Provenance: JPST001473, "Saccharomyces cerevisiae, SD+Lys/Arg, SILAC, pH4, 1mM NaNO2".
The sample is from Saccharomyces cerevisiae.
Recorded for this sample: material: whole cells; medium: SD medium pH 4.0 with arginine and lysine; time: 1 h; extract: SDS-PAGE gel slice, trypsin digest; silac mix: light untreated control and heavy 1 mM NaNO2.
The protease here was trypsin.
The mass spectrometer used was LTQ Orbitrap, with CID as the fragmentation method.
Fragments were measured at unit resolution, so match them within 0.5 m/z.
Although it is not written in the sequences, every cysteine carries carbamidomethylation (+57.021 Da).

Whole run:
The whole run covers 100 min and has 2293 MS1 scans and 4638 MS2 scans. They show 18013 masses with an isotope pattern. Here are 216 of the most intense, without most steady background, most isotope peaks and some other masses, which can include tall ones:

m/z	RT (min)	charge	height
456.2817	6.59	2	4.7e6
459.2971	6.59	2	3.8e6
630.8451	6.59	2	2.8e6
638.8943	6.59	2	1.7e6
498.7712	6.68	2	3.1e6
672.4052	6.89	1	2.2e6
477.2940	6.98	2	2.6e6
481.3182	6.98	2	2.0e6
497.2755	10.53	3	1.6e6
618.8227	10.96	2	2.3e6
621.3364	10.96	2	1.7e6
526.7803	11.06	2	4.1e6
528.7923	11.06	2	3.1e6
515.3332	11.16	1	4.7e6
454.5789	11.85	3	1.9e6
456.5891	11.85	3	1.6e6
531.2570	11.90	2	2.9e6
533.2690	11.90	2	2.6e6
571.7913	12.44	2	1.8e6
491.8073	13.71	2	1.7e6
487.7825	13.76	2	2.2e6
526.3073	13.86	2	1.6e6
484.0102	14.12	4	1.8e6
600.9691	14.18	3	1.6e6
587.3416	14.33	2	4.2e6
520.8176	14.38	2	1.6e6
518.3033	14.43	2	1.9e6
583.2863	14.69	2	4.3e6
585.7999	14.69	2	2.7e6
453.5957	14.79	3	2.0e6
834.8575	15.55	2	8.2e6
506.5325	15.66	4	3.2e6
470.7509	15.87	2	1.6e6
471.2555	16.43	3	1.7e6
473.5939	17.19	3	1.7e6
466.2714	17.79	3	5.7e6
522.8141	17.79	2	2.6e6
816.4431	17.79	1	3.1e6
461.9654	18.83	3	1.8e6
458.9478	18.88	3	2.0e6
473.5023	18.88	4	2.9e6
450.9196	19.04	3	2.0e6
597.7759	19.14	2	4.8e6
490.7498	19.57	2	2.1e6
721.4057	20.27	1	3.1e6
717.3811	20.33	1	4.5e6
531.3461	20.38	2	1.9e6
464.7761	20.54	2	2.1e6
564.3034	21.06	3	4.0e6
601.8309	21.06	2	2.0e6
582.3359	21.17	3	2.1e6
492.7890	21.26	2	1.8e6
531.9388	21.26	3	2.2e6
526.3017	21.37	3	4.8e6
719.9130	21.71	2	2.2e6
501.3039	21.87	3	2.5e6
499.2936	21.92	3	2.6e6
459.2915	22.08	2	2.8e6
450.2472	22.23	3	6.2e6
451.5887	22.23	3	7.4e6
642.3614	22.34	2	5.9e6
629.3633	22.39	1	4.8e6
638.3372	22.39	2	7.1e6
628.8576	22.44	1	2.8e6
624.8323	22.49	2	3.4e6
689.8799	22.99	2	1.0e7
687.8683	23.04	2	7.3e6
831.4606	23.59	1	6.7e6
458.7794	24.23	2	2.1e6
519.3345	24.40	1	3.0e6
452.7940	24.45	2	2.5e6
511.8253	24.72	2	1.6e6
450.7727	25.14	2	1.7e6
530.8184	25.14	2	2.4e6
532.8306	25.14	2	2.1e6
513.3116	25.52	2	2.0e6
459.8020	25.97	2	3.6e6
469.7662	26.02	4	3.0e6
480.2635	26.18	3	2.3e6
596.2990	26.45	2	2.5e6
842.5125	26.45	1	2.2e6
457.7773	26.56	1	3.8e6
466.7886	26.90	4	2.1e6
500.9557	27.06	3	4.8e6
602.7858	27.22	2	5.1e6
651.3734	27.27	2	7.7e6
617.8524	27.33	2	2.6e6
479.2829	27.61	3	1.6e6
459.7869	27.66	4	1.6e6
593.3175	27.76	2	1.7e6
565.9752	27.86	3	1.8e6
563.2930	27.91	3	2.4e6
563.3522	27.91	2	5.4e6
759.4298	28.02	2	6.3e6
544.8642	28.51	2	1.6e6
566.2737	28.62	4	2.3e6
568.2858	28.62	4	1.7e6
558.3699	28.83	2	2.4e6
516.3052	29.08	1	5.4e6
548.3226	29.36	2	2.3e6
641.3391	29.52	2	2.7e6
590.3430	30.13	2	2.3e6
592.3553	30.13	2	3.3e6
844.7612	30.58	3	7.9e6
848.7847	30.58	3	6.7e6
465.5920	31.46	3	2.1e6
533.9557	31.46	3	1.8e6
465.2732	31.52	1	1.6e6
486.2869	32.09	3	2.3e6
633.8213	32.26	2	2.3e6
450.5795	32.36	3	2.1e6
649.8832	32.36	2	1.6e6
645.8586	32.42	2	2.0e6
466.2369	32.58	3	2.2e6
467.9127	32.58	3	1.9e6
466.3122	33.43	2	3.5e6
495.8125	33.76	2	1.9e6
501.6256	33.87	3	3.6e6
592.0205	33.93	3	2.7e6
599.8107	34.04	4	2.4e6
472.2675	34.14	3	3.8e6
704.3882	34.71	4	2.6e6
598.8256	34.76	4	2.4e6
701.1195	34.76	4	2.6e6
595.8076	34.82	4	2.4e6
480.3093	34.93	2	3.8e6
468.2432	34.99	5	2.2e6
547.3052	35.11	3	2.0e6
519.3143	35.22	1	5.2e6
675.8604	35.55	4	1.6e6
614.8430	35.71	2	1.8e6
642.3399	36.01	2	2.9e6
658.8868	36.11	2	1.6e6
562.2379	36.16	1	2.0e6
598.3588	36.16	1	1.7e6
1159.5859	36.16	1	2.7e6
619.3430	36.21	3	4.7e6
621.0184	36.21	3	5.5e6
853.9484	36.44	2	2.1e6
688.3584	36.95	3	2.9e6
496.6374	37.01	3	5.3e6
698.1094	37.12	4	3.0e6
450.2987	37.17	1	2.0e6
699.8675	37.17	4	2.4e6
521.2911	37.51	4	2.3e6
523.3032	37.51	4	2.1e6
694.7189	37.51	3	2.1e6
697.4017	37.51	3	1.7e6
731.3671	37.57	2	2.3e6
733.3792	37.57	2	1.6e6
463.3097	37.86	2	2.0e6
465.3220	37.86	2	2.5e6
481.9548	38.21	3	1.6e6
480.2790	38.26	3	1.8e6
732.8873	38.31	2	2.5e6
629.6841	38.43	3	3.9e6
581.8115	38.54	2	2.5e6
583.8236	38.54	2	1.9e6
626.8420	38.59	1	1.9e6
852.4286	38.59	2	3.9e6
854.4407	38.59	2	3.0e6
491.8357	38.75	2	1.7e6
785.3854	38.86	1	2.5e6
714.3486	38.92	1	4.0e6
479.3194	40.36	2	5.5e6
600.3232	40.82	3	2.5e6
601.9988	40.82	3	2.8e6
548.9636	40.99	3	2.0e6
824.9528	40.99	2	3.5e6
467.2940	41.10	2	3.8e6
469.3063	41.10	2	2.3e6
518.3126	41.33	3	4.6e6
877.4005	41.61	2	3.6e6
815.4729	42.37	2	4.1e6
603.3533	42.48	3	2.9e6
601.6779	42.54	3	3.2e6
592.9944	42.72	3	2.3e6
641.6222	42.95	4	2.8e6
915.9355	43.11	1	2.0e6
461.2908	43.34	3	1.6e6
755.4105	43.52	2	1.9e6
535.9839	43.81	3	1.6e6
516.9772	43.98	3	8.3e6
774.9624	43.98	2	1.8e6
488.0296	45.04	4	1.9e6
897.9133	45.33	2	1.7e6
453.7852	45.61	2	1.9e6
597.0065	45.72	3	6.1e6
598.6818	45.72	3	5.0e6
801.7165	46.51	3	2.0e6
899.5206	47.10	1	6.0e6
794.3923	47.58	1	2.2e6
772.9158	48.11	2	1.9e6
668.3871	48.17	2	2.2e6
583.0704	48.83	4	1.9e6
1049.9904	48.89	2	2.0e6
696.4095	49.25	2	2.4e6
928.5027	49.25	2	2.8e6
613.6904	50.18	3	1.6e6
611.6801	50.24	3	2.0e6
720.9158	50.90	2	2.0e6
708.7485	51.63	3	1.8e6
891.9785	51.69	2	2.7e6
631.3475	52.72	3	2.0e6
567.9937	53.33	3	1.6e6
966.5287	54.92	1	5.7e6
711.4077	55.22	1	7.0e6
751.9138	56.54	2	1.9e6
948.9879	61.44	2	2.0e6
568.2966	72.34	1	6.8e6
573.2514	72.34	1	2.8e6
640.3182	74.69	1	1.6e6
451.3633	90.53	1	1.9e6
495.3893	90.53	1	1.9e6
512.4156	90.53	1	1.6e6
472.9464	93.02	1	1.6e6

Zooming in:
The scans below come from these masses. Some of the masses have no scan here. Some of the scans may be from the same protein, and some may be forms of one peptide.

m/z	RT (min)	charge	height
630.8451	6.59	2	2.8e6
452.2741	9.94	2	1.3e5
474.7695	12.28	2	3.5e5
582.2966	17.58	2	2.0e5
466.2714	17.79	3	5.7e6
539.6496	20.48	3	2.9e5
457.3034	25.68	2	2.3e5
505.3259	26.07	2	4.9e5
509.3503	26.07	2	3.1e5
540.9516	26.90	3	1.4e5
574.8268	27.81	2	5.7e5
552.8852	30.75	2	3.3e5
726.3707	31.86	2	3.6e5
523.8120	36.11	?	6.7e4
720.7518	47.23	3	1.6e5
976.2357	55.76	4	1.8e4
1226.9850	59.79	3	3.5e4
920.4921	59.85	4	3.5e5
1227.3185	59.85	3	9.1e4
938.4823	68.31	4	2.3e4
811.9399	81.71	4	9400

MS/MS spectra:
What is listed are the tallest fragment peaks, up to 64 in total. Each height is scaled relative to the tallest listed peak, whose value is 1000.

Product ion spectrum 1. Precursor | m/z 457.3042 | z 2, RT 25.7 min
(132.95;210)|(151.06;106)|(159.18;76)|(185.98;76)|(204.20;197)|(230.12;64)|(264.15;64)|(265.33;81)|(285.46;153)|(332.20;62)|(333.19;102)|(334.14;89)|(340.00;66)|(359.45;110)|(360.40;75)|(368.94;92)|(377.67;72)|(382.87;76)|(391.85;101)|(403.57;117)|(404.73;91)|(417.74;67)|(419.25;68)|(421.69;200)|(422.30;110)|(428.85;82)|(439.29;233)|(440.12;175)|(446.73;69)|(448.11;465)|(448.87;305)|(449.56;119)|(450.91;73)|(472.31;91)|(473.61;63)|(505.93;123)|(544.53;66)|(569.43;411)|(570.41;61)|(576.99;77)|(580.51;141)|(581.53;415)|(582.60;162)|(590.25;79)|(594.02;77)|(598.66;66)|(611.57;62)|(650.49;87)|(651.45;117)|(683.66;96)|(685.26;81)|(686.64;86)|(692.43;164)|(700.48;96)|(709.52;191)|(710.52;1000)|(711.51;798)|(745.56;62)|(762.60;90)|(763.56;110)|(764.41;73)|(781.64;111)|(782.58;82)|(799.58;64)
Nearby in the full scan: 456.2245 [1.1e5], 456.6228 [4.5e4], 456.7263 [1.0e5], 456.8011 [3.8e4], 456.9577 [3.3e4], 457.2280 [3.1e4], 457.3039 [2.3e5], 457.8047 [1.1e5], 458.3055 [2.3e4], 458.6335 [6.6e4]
Call: none found

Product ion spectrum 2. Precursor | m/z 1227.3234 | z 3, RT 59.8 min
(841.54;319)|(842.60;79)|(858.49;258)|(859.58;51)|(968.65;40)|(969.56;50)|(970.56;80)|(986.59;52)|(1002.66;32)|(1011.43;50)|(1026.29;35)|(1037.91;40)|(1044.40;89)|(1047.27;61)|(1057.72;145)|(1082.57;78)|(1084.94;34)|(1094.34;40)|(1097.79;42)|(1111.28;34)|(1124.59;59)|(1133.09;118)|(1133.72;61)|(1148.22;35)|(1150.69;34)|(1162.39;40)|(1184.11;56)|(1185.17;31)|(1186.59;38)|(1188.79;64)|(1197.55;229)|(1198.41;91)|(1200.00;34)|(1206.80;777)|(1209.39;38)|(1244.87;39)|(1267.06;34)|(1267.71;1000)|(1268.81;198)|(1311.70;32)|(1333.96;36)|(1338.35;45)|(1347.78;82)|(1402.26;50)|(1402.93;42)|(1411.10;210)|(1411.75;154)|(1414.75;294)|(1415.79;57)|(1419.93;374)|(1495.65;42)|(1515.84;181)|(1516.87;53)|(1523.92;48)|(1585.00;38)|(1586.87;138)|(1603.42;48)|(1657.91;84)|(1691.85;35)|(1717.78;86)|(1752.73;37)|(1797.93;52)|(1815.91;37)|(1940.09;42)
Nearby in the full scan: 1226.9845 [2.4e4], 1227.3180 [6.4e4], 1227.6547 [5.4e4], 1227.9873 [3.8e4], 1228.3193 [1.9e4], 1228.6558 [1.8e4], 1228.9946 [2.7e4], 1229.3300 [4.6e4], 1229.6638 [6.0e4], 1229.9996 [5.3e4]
Call: IIVFPRDGKAPEAEQVLSAAATFPIAQPATDVEAR as its M+1 isotope, 0.98
Peaks accounted for: 858.49 y8, 986.59 y9, 1057.72 y10, 1267.71 y12, 1414.75 y13, 1515.84 y14, 1586.87 y15, 1657.91 y16, 1815.91 y18, 1419.93 y28²⁺, 841.54 b7, 1097.79 b10, 1523.92 b14, 1047.27 b20²⁺, 1082.57 b21²⁺, 1133.09 b22²⁺, 1206.80 b23²⁺, 1311.70 b25²⁺, 1603.42 b31²⁺, 1717.78 b33²⁺, 969.56 y9-NH3, 1797.93 y18-H2O, 1197.55 b23-H2O²⁺, 842.60 b7 iso1, 859.58 y8 iso1, 1268.81 y12 iso1, 1415.79 y13 iso1, 1516.87 y14 iso1

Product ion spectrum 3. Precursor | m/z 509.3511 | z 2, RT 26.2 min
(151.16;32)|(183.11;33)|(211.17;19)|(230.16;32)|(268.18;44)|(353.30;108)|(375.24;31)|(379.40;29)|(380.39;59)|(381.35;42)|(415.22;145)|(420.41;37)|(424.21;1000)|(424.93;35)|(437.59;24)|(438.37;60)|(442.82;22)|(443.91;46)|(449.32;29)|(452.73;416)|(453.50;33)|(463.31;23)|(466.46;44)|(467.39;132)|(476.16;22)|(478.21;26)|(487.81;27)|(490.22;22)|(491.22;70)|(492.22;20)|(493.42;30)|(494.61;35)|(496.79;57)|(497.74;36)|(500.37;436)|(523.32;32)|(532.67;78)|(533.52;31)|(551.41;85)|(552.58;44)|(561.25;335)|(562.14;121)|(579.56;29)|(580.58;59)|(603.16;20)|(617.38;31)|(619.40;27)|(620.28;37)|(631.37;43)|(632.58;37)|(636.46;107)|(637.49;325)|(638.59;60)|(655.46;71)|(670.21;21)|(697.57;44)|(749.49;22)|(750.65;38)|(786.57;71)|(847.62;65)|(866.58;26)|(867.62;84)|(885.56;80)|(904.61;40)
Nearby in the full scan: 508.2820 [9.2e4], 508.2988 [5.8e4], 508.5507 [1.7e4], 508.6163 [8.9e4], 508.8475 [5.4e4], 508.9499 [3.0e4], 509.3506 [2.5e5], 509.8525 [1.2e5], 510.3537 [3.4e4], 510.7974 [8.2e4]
Call: IGPLGLSPK(+4)K(+4), 0.99
Peaks accounted for: 151.16 y1, 380.39 y3, 467.39 y4, 580.58 y5, 637.49 y6, 750.65 y7, 847.62 y8, 424.21 y8²⁺, 904.61 y9, 452.73 y9²⁺, 268.18 b3, 381.35 b4, 438.37 b5, 551.41 b6, 867.62 b9, 619.40 y6-H2O, 420.41 b5-H2O, 353.30 a4, 500.37 parent-H2O²⁺

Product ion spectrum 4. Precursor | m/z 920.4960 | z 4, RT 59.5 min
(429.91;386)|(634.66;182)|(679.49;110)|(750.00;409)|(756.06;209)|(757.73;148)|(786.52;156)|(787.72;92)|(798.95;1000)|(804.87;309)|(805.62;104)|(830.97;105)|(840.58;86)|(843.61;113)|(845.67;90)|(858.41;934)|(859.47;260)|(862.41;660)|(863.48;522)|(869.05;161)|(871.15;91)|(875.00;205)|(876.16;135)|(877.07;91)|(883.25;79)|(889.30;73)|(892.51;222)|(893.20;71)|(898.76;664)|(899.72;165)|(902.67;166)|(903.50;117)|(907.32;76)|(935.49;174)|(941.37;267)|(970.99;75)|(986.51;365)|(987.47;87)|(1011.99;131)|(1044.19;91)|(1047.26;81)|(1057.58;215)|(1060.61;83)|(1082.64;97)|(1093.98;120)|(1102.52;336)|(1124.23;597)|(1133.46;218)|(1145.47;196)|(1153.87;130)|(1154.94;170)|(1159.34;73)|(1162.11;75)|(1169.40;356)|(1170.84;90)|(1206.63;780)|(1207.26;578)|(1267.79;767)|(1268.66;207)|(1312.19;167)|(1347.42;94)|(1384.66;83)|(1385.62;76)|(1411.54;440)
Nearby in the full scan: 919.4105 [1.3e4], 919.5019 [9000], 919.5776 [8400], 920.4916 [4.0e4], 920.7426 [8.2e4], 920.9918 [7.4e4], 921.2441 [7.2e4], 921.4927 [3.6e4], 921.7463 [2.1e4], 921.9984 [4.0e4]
Call: IIVFPRDGKAPEAEQVLSAAATFPIAQPATDVEAR, 0.90
Peaks accounted for: 858.41 y8, 429.91 y8²⁺, 986.51 y9, 1057.58 y10, 1170.84 y11, 1267.79 y12, 634.66 y12²⁺, 1011.99 b19²⁺, 1047.26 b20²⁺, 1082.64 b21²⁺, 1133.46 b22²⁺, 756.06 b22³⁺, 1206.63 b23²⁺, 804.87 b23³⁺, 1312.19 b25²⁺, 875.00 b25³⁺, 1347.42 b26²⁺, 1411.54 b27²⁺, 1102.52 b32³⁺, 1145.47 b33³⁺, 1124.23 b22-H2O²⁺, 898.76 b26³⁺ or b8, 859.47 y8 iso1, 987.47 y9 iso1, 1268.66 y12 iso1

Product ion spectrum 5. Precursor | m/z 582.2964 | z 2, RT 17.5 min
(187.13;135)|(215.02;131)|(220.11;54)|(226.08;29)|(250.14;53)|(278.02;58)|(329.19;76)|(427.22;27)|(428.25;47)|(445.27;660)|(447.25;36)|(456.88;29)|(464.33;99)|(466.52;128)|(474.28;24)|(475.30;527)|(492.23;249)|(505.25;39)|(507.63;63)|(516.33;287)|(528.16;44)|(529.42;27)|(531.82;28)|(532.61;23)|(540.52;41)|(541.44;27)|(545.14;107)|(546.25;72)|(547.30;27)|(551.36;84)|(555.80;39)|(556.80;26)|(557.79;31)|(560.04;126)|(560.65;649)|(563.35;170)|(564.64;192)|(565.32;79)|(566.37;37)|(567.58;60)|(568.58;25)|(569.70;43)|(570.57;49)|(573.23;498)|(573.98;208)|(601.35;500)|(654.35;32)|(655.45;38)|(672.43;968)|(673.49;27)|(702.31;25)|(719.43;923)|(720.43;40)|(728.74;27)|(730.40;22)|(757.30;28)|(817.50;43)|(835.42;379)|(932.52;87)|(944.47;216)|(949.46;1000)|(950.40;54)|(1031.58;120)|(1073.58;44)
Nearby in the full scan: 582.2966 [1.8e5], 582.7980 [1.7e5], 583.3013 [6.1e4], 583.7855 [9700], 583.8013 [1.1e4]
Call: TLNYARPQSN, 0.99
Peaks accounted for: 220.11 y2, 445.27 y4, 601.35 y5, 672.43 y6, 835.42 y7, 949.46 y8, 531.82 y9²⁺, 215.02 b2, 329.19 b3, 492.23 b4, 563.35 b5, 719.43 b6, 944.47 b8, 1031.58 b9, 516.33 b9²⁺, 427.22 y4-H2O, 428.25 y4-NH3, 654.35 y6-H2O, 655.45 y6-NH3, 817.50 y7-H2O, 932.52 y8-NH3, 466.52 y8-H2O²⁺, 474.28 b4-H2O, 702.31 b6-NH3, 187.13 a2, 464.33 a4, 475.30 b4-NH3 or y8²⁺, 573.23 parent-H2O²⁺, 673.49 y6 iso1, 720.43 b6 iso1, 950.40 y8 iso1

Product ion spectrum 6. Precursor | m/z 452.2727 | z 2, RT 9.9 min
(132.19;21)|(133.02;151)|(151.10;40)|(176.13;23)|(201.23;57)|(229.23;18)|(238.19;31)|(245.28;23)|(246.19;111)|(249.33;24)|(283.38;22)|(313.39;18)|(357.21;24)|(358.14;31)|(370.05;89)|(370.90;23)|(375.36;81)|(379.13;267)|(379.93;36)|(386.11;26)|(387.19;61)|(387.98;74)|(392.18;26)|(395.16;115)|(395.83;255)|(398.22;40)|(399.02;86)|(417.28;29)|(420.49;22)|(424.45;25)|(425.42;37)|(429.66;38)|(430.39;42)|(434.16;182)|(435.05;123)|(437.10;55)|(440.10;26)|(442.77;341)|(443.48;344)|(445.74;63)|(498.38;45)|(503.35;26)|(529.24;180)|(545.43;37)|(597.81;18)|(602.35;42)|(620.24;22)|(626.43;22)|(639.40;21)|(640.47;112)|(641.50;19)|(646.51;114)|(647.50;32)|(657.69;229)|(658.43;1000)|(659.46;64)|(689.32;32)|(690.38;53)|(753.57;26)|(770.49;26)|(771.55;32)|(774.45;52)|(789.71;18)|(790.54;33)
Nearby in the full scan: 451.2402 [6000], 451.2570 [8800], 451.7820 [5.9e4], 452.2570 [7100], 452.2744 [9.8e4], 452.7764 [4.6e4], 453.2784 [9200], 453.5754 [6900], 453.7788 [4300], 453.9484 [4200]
Call: LK(+4)EYQSK(+4), 0.98
Peaks accounted for: 151.10 y1, 238.19 y2, 529.24 y4, 658.43 y5, 790.54 y6, 395.83 y6²⁺, 246.19 b2, 375.36 b3, 753.57 b6, 133.02 y1-H2O, 640.47 y5-H2O, 229.23 b2-NH3, 357.21 b3-H2O, 358.14 b3-NH3, 443.48 parent-H2O²⁺, 641.50 y5-H2O iso1, 659.46 y5 iso1

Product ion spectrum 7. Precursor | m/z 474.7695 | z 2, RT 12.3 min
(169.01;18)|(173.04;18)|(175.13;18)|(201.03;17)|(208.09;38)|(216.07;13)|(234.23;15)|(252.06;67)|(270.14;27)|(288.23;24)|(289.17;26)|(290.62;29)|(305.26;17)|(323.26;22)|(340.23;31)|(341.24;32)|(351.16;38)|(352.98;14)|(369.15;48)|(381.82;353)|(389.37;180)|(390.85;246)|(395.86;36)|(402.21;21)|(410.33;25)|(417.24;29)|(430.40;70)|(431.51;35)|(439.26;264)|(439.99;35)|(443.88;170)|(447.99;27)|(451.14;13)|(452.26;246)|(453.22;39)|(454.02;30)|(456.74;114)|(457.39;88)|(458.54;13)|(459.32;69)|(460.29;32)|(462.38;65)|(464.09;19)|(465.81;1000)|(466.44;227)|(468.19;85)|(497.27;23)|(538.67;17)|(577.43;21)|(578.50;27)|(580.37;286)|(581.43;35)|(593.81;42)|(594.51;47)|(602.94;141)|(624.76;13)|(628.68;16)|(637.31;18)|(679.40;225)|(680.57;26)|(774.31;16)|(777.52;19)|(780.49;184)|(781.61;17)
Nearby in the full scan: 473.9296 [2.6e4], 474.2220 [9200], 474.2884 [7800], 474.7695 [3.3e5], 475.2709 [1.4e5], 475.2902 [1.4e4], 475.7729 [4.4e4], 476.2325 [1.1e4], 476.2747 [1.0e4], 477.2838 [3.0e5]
Call: APTVKYNR, 0.99
Peaks accounted for: 175.13 y1, 289.17 y2, 452.26 y3, 580.37 y4, 679.40 y5, 340.23 y5²⁺, 780.49 y6, 390.85 y6²⁺, 439.26 y7²⁺, 270.14 b3, 369.15 b4, 497.27 b5, 381.82 y6-H2O²⁺, 351.16 b4-H2O, 341.24 a4, 465.81 parent-H2O²⁺, 453.22 y3 iso1, 581.43 y4 iso1, 680.57 y5 iso1, 781.61 y6 iso1

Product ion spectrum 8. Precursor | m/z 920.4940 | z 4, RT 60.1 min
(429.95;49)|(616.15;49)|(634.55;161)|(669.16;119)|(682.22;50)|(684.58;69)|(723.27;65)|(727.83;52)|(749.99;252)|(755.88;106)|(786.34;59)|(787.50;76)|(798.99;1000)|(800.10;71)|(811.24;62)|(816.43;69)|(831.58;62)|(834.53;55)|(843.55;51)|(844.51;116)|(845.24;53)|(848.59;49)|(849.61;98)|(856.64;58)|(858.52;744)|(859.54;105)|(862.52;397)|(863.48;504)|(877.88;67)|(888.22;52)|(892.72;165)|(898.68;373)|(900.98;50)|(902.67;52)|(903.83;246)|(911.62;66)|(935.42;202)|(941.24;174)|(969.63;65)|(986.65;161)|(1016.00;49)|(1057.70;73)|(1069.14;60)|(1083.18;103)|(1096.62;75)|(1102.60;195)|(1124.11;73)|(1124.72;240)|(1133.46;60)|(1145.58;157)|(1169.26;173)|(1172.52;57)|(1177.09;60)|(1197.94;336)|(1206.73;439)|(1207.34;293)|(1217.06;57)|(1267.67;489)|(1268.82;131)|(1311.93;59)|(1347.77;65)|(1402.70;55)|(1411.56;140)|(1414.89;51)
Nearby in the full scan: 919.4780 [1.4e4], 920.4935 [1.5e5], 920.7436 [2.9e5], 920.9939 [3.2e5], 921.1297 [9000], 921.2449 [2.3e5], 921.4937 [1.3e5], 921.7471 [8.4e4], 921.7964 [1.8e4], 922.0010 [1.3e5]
The same precursor as scan 4. Shared peaks include that scan's b32³⁺, b33³⁺, y8, y8²⁺, y9, y10, y12 and y12²⁺.
Call: IIVFPRDGKAPEAEQVLSAAATFPIAQPATDVEAR, 0.90
Peaks accounted for: 858.52 y8, 429.95 y8²⁺, 986.65 y9, 1057.70 y10, 1267.67 y12, 634.55 y12²⁺, 1414.89 y13, 898.68 b8, 1133.46 b22²⁺, 755.88 b22³⁺, 1206.73 b23²⁺, 1311.93 b25²⁺, 1411.56 b27²⁺, 1102.60 b32³⁺, 1145.58 b33³⁺, 1169.26 b34³⁺, 969.63 y9-NH3, 1197.94 b23-H2O²⁺, 859.54 y8 iso1, 1268.82 y12 iso1

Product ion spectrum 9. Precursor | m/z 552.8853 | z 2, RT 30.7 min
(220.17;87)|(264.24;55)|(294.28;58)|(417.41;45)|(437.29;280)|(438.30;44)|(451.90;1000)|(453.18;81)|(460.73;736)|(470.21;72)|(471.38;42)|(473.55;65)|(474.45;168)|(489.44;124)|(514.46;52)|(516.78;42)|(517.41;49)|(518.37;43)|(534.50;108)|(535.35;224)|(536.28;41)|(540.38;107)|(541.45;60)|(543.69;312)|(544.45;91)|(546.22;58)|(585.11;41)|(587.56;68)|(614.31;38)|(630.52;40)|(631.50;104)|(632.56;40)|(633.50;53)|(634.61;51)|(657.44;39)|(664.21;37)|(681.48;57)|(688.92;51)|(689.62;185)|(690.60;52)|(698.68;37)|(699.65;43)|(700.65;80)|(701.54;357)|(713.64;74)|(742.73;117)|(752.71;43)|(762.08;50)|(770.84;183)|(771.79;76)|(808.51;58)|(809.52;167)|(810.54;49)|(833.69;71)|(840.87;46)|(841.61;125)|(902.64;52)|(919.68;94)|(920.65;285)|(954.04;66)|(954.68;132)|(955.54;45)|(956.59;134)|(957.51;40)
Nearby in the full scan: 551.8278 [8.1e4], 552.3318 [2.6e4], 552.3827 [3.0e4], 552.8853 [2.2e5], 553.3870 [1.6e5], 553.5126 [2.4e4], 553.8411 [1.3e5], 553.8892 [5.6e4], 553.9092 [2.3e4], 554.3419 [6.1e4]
Call: AISK(+4)NLPILK(+4), 0.99
Peaks accounted for: 264.24 y2, 474.45 y4, 587.56 y5, 294.28 y5²⁺, 701.54 y6, 833.69 y7, 417.41 y7²⁺, 920.65 y8, 460.73 y8²⁺, 517.41 y9²⁺, 518.37 b5, 631.50 b6, 841.61 b8, 954.68 b9, 902.64 y8-H2O, 451.90 y8-H2O²⁺, 543.69 parent-H2O²⁺, 632.56 b6 iso1, 955.54 b9 iso1

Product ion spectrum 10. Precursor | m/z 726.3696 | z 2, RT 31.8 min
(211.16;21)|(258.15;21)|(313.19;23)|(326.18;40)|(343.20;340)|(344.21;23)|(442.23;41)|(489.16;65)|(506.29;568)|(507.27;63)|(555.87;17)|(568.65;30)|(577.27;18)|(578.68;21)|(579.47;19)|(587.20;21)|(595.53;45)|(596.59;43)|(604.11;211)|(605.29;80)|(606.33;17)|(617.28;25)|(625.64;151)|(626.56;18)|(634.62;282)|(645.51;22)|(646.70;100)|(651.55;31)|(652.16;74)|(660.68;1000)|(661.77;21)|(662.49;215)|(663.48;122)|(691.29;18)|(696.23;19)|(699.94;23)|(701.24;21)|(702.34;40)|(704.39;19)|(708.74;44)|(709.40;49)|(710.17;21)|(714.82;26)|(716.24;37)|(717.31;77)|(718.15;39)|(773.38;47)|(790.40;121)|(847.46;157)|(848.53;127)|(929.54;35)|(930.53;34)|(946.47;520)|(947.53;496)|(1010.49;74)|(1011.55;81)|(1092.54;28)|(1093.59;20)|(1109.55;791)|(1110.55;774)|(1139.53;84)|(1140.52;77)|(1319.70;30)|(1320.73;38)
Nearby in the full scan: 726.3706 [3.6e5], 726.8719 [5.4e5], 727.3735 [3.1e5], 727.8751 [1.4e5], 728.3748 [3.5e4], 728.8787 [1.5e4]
Call: AIQEYNARYPLN, 0.99
Peaks accounted for: 343.20 y3, 506.29 y4, 662.49 y5, 847.46 y7, 1010.49 y8, 1139.53 y9, 634.62 y10²⁺, 313.19 b3, 442.23 b4, 605.29 b5, 790.40 b7, 946.47 b8, 1109.55 b9, 604.11 b10²⁺, 1319.70 b11, 660.68 b11²⁺, 326.18 y3-NH3, 489.16 y4-NH3, 587.20 b5-H2O, 701.24 b6-H2O, 702.34 b6-NH3, 773.38 b7-NH3, 929.54 b8-NH3, 1092.54 b9-NH3, 577.27 a5, 507.27 y4 iso1, 606.33 b5 iso1, 663.48 y5 iso1, 1093.59 b9-NH3 iso1

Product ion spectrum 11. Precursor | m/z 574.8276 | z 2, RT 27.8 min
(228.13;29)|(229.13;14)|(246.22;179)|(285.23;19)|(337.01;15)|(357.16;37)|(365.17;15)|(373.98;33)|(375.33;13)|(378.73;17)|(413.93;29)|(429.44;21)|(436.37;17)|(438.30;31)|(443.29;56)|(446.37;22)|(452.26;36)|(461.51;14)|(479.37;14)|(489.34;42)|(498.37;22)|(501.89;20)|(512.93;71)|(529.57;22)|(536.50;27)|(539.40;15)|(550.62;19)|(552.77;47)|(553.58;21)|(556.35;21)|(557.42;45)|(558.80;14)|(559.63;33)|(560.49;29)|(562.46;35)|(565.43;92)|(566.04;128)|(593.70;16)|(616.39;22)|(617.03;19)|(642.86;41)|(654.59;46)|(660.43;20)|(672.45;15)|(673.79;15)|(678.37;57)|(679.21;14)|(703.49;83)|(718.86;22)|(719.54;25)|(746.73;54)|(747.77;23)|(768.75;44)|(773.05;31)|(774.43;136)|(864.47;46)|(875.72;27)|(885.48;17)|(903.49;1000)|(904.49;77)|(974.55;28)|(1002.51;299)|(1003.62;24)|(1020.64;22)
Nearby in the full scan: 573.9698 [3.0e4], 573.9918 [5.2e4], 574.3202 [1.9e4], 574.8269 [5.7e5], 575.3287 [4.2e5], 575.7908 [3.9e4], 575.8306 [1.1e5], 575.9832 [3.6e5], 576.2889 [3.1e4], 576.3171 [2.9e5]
Call: AGRGFTLAEVK, 0.99
Peaks accounted for: 246.22 y2, 446.37 y4, 864.47 y8, 1020.64 y9, 489.34 b5, 703.49 b7, 774.43 b8, 903.49 b9, 1002.51 b10, 228.13 y2-H2O, 357.16 y3-H2O, 974.55 a10, 566.04 parent-H2O²⁺, 904.49 b9 iso1

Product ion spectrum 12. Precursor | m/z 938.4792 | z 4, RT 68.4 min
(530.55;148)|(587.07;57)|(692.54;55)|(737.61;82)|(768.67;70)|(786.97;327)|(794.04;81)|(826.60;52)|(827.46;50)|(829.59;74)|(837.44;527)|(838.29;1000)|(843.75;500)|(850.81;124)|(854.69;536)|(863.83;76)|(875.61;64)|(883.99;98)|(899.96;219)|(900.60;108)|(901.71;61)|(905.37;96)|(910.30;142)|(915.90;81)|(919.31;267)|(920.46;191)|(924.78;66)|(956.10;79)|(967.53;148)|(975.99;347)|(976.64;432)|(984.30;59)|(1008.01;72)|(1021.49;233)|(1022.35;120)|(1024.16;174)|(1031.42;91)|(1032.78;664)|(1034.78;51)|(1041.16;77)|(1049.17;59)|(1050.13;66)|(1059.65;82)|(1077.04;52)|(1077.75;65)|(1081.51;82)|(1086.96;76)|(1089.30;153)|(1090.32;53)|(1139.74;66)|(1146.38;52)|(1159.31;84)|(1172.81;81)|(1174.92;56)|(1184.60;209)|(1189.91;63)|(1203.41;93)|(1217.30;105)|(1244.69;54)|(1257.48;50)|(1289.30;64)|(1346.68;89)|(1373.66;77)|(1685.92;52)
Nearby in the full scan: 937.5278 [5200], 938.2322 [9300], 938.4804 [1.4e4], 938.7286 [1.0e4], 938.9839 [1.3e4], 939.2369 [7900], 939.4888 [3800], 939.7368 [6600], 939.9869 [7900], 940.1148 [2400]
Call: VVDETDAEPKFIDIIINEGDSYLLPGNVPHSPVR as its M+2 isotope, 0.45 / VVDETDAEPKFIDIIIN(deam)EGDSYLLPGNVPHSPVR as its M+1 isotope, 0.20 / VVDETDAEPKFIDIIINEGDSYLLPGN(deam)VPHSPVR as its M+1 isotope, 0.20
Fragments explained for the leading candidate: 692.54 y6, 905.37 y8, 1059.65 y10, 530.55 y10²⁺, 1172.81 y11, 587.07 y11²⁺, 768.67 y14²⁺, 854.69 y16²⁺, 919.31 y17²⁺, 975.99 y18²⁺, 1032.78 y19²⁺, 1089.30 y20²⁺, 1203.41 y22²⁺, 1184.60 y32³⁺, 1217.30 y33³⁺, 786.97 b14²⁺, 1685.92 b15, 843.75 b15²⁺, 899.96 b16²⁺, 1021.49 b18²⁺, 1050.13 b19²⁺, 1289.30 b23²⁺, 1159.31 b32³⁺, 1041.16 b19-H2O²⁺

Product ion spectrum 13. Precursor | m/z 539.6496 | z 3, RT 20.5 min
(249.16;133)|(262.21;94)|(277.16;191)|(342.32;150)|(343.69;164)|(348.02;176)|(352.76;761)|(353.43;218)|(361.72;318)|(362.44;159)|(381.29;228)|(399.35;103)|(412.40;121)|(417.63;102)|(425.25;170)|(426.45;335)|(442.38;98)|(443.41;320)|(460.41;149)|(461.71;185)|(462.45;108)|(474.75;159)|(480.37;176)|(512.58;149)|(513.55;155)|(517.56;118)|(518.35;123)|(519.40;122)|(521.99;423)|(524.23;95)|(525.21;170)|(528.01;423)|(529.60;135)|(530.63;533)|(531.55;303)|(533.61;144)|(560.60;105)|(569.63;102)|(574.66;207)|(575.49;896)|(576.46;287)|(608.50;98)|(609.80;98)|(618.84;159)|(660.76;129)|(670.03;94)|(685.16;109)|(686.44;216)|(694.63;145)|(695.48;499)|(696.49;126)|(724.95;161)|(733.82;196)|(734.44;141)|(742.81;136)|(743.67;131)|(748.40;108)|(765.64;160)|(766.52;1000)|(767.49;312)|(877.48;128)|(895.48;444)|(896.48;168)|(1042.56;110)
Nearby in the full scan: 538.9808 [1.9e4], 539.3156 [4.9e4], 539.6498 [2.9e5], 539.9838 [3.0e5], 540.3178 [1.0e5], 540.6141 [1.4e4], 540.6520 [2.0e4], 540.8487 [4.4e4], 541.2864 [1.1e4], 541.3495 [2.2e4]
Call: VEETK(+4)K(+4)QASAAVSEK(+4), 0.99
Peaks accounted for: 608.50 y6, 695.48 y7, 766.52 y8, 362.44 b6²⁺, 426.45 b7²⁺, 461.71 b8²⁺, 733.82 b14²⁺, 262.21 y2-H2O, 696.49 y7 iso1, 767.49 y8 iso1

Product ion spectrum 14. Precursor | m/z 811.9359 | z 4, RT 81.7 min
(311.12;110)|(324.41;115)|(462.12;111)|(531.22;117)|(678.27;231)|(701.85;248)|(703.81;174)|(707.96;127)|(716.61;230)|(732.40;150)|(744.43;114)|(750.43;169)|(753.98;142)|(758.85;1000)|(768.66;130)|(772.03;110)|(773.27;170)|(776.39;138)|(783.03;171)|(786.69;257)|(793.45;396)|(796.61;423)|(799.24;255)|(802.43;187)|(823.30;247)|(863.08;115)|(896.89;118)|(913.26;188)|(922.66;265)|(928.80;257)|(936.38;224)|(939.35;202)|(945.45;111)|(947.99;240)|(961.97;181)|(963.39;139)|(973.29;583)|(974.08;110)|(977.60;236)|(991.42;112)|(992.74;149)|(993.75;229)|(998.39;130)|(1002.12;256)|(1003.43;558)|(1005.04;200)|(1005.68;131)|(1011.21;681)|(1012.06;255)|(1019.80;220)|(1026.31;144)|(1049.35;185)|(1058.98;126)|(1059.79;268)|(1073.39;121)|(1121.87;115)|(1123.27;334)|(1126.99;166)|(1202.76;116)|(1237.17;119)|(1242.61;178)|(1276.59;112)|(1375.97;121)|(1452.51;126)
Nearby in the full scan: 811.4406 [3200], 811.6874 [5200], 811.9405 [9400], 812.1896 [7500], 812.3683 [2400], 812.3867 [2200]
Call: KLVGPTAEVIGAVSGGVDSTVASKLM(ox)TEAIGDR, 0.90
Peaks accounted for: 531.22 y5, 961.97 y19²⁺, 1375.97 y28²⁺, 1002.12 y31³⁺, 796.61 b8, 768.66 b17²⁺, 1005.04 b22²⁺, 1242.61 b26²⁺, 744.43 y7-NH3, 1003.43 y9-H2O, 703.81 y21³⁺ or y13²⁺

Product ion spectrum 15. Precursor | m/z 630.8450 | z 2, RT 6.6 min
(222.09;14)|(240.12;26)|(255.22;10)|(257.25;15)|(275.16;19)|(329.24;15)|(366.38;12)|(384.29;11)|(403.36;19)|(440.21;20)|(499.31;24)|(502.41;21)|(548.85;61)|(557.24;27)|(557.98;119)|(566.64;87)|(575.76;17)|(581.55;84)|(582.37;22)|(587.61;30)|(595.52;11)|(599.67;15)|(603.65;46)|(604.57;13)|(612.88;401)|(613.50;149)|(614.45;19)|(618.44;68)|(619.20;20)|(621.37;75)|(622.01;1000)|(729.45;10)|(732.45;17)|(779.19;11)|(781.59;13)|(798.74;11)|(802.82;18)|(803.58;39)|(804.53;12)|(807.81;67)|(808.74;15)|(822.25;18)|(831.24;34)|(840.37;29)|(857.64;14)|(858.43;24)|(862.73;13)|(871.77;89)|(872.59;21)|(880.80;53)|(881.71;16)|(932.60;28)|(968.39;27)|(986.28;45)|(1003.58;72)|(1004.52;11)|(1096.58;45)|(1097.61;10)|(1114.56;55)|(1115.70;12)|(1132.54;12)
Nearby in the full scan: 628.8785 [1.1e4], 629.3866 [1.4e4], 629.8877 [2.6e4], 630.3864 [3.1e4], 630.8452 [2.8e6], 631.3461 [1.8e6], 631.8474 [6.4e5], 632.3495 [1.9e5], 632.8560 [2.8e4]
Call: EKAEAEAEKKK, 0.99
Peaks accounted for: 803.58 y7, 932.60 y8, 1003.58 y9, 502.41 y9²⁺, 566.64 y10²⁺, 858.43 b8, 1114.56 b10, 240.12 b2-H2O, 440.21 b4-H2O, 840.37 b8-H2O, 968.39 b9-H2O, 1096.58 b10-H2O, 622.01 parent-H2O²⁺, 804.53 y7 iso1, 1004.52 y9 iso1, 1115.70 b10 iso1

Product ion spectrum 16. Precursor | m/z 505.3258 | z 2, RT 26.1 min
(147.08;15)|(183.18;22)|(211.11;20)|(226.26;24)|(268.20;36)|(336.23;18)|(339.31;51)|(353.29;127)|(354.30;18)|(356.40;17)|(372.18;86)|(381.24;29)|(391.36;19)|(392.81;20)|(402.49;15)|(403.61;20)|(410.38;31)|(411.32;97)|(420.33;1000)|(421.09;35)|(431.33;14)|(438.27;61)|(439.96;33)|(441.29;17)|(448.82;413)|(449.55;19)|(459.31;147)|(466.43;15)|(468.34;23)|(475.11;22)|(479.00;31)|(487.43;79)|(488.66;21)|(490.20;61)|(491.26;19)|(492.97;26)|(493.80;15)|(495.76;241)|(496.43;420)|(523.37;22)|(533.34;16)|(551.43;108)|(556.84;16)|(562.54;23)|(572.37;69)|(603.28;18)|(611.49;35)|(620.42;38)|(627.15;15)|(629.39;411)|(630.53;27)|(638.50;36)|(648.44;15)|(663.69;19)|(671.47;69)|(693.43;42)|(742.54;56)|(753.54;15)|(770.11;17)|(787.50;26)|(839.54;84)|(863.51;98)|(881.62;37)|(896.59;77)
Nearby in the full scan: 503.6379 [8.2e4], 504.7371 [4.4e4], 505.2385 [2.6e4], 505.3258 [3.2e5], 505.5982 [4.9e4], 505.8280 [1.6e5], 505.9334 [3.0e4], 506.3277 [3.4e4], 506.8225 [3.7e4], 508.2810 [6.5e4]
Compared with scan 3, the neutral mass is about 8.05 Da lighter. Recurring here: that scan's b3, b4, b5 and b6. Shifted by that mass: that scan's y3 to 372.18, y4 to 459.31, y5 to 572.37, y6 to 629.39, y7 to 742.54.
Call: IGPLGLSPKK, 0.99
Peaks accounted for: 147.08 y1, 372.18 y3, 459.31 y4, 572.37 y5, 629.39 y6, 742.54 y7, 839.54 y8, 420.33 y8²⁺, 896.59 y9, 448.82 y9²⁺, 268.20 b3, 381.24 b4, 438.27 b5, 551.43 b6, 638.50 b7, 863.51 b9, 611.49 y6-H2O, 411.32 y8-H2O²⁺, 620.42 b7-H2O, 353.29 a4, 410.38 a5, 523.37 a6, 496.43 parent-H2O²⁺, 630.53 y6 iso1

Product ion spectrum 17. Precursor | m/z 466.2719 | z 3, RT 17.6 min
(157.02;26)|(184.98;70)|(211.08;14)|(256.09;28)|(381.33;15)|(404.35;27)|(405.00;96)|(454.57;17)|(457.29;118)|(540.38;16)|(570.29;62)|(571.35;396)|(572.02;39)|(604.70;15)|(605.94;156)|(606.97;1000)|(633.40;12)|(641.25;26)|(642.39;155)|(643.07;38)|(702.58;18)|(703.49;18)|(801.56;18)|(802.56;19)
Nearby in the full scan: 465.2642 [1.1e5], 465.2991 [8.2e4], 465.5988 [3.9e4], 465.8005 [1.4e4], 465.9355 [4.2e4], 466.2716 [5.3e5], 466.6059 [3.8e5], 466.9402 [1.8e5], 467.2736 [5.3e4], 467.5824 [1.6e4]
Call: none found

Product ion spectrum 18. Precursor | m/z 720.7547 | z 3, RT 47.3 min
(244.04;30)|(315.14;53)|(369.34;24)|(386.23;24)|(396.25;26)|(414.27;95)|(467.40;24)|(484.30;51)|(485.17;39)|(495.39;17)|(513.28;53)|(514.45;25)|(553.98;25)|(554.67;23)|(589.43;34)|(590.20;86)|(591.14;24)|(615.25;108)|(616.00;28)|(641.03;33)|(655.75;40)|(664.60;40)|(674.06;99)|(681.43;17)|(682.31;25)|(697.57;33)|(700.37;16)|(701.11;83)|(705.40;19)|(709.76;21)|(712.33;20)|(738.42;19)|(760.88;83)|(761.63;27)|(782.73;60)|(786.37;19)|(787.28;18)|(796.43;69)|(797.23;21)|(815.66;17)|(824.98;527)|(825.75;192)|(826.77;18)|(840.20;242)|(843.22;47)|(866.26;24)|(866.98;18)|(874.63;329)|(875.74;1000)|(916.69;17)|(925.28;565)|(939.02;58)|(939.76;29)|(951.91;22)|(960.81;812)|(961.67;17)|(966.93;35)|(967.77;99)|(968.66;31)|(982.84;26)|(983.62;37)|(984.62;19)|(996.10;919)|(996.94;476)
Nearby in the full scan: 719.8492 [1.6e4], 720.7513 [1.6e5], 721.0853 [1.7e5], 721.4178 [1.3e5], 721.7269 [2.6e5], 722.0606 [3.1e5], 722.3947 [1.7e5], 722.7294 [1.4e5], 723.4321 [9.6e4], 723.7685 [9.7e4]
Call: AVGGEVGASAALAPKIGPLGLSPK, 0.75
Peaks accounted for: 244.04 y2, 589.43 y12²⁺, 760.88 y16²⁺, 824.98 y18²⁺, 414.27 b5, 513.28 b6, 983.62 b12, 396.25 b5-H2O, 984.62 b12 iso1

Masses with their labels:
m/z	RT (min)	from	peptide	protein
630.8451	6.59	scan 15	EKAEAEAEKKK	RPL13B (or a close relative)
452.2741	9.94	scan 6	LK(+4)EYQSK(+4)	RPL13B (or a close relative)
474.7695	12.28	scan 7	APTVKYNR	RPL13B (or a close relative)
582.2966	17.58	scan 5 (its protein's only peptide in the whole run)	TLNYARPQSN	BNA1 (rests on one peptide)
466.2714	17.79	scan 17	no label	-
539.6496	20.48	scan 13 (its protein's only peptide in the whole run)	VEETK(+4)K(+4)QASAAVSEK(+4)	ZEO1 (rests on one peptide)
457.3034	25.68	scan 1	no label	-
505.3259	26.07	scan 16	IGPLGLSPKK	RPL12A
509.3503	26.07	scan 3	IGPLGLSPK(+4)K(+4)	RPL12A
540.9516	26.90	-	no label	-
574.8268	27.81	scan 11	AGRGFTLAEVK	RPL13B (or a close relative)
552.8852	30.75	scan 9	AISK(+4)NLPILK(+4)	RPL13B (or a close relative)
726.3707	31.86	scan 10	AIQEYNARYPLN	ABF2
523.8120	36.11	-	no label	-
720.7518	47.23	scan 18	AVGGEVGASAALAPKIGPLGLSPK (uncertain)	RPL12A, if the peptide is right
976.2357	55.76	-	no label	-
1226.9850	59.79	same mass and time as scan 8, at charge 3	IIVFPRDGKAPEAEQVLSAAATFPIAQPATDVEAR	RPL13B
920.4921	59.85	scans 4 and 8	IIVFPRDGKAPEAEQVLSAAATFPIAQPATDVEAR	RPL13B
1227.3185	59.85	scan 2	IIVFPRDGKAPEAEQVLSAAATFPIAQPATDVEAR as its M+1 isotope	RPL13B
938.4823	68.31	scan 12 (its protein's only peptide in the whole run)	VVDETDAEPKFIDIIINEGDSYLLPGNVPHSPVR as its M+2 isotope (uncertain)	BNA1 (rests on one peptide)
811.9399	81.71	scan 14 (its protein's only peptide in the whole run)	KLVGPTAEVIGAVSGGVDSTVASKLM(ox)TEAIGDR	GUA1 (rests on one peptide)

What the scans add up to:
- Scans 2, 4, 6, 7, 8, 9, 11 and 15: 6 peptides of Large ribosomal subunit protein eL13B (RPL13B, P40212). These scans cover residues 2-11, 60-67, 71-81, 116-157 and 189-199 of its 199 residues. 5 of the peptides could also come from a close relative.
- Scans 5 and 12: 2 peptides of 3-hydroxyanthranilate 3,4-dioxygenase (BNA1, P47096). These scans cover residues 68-101 and 168-177 of its 177 residues.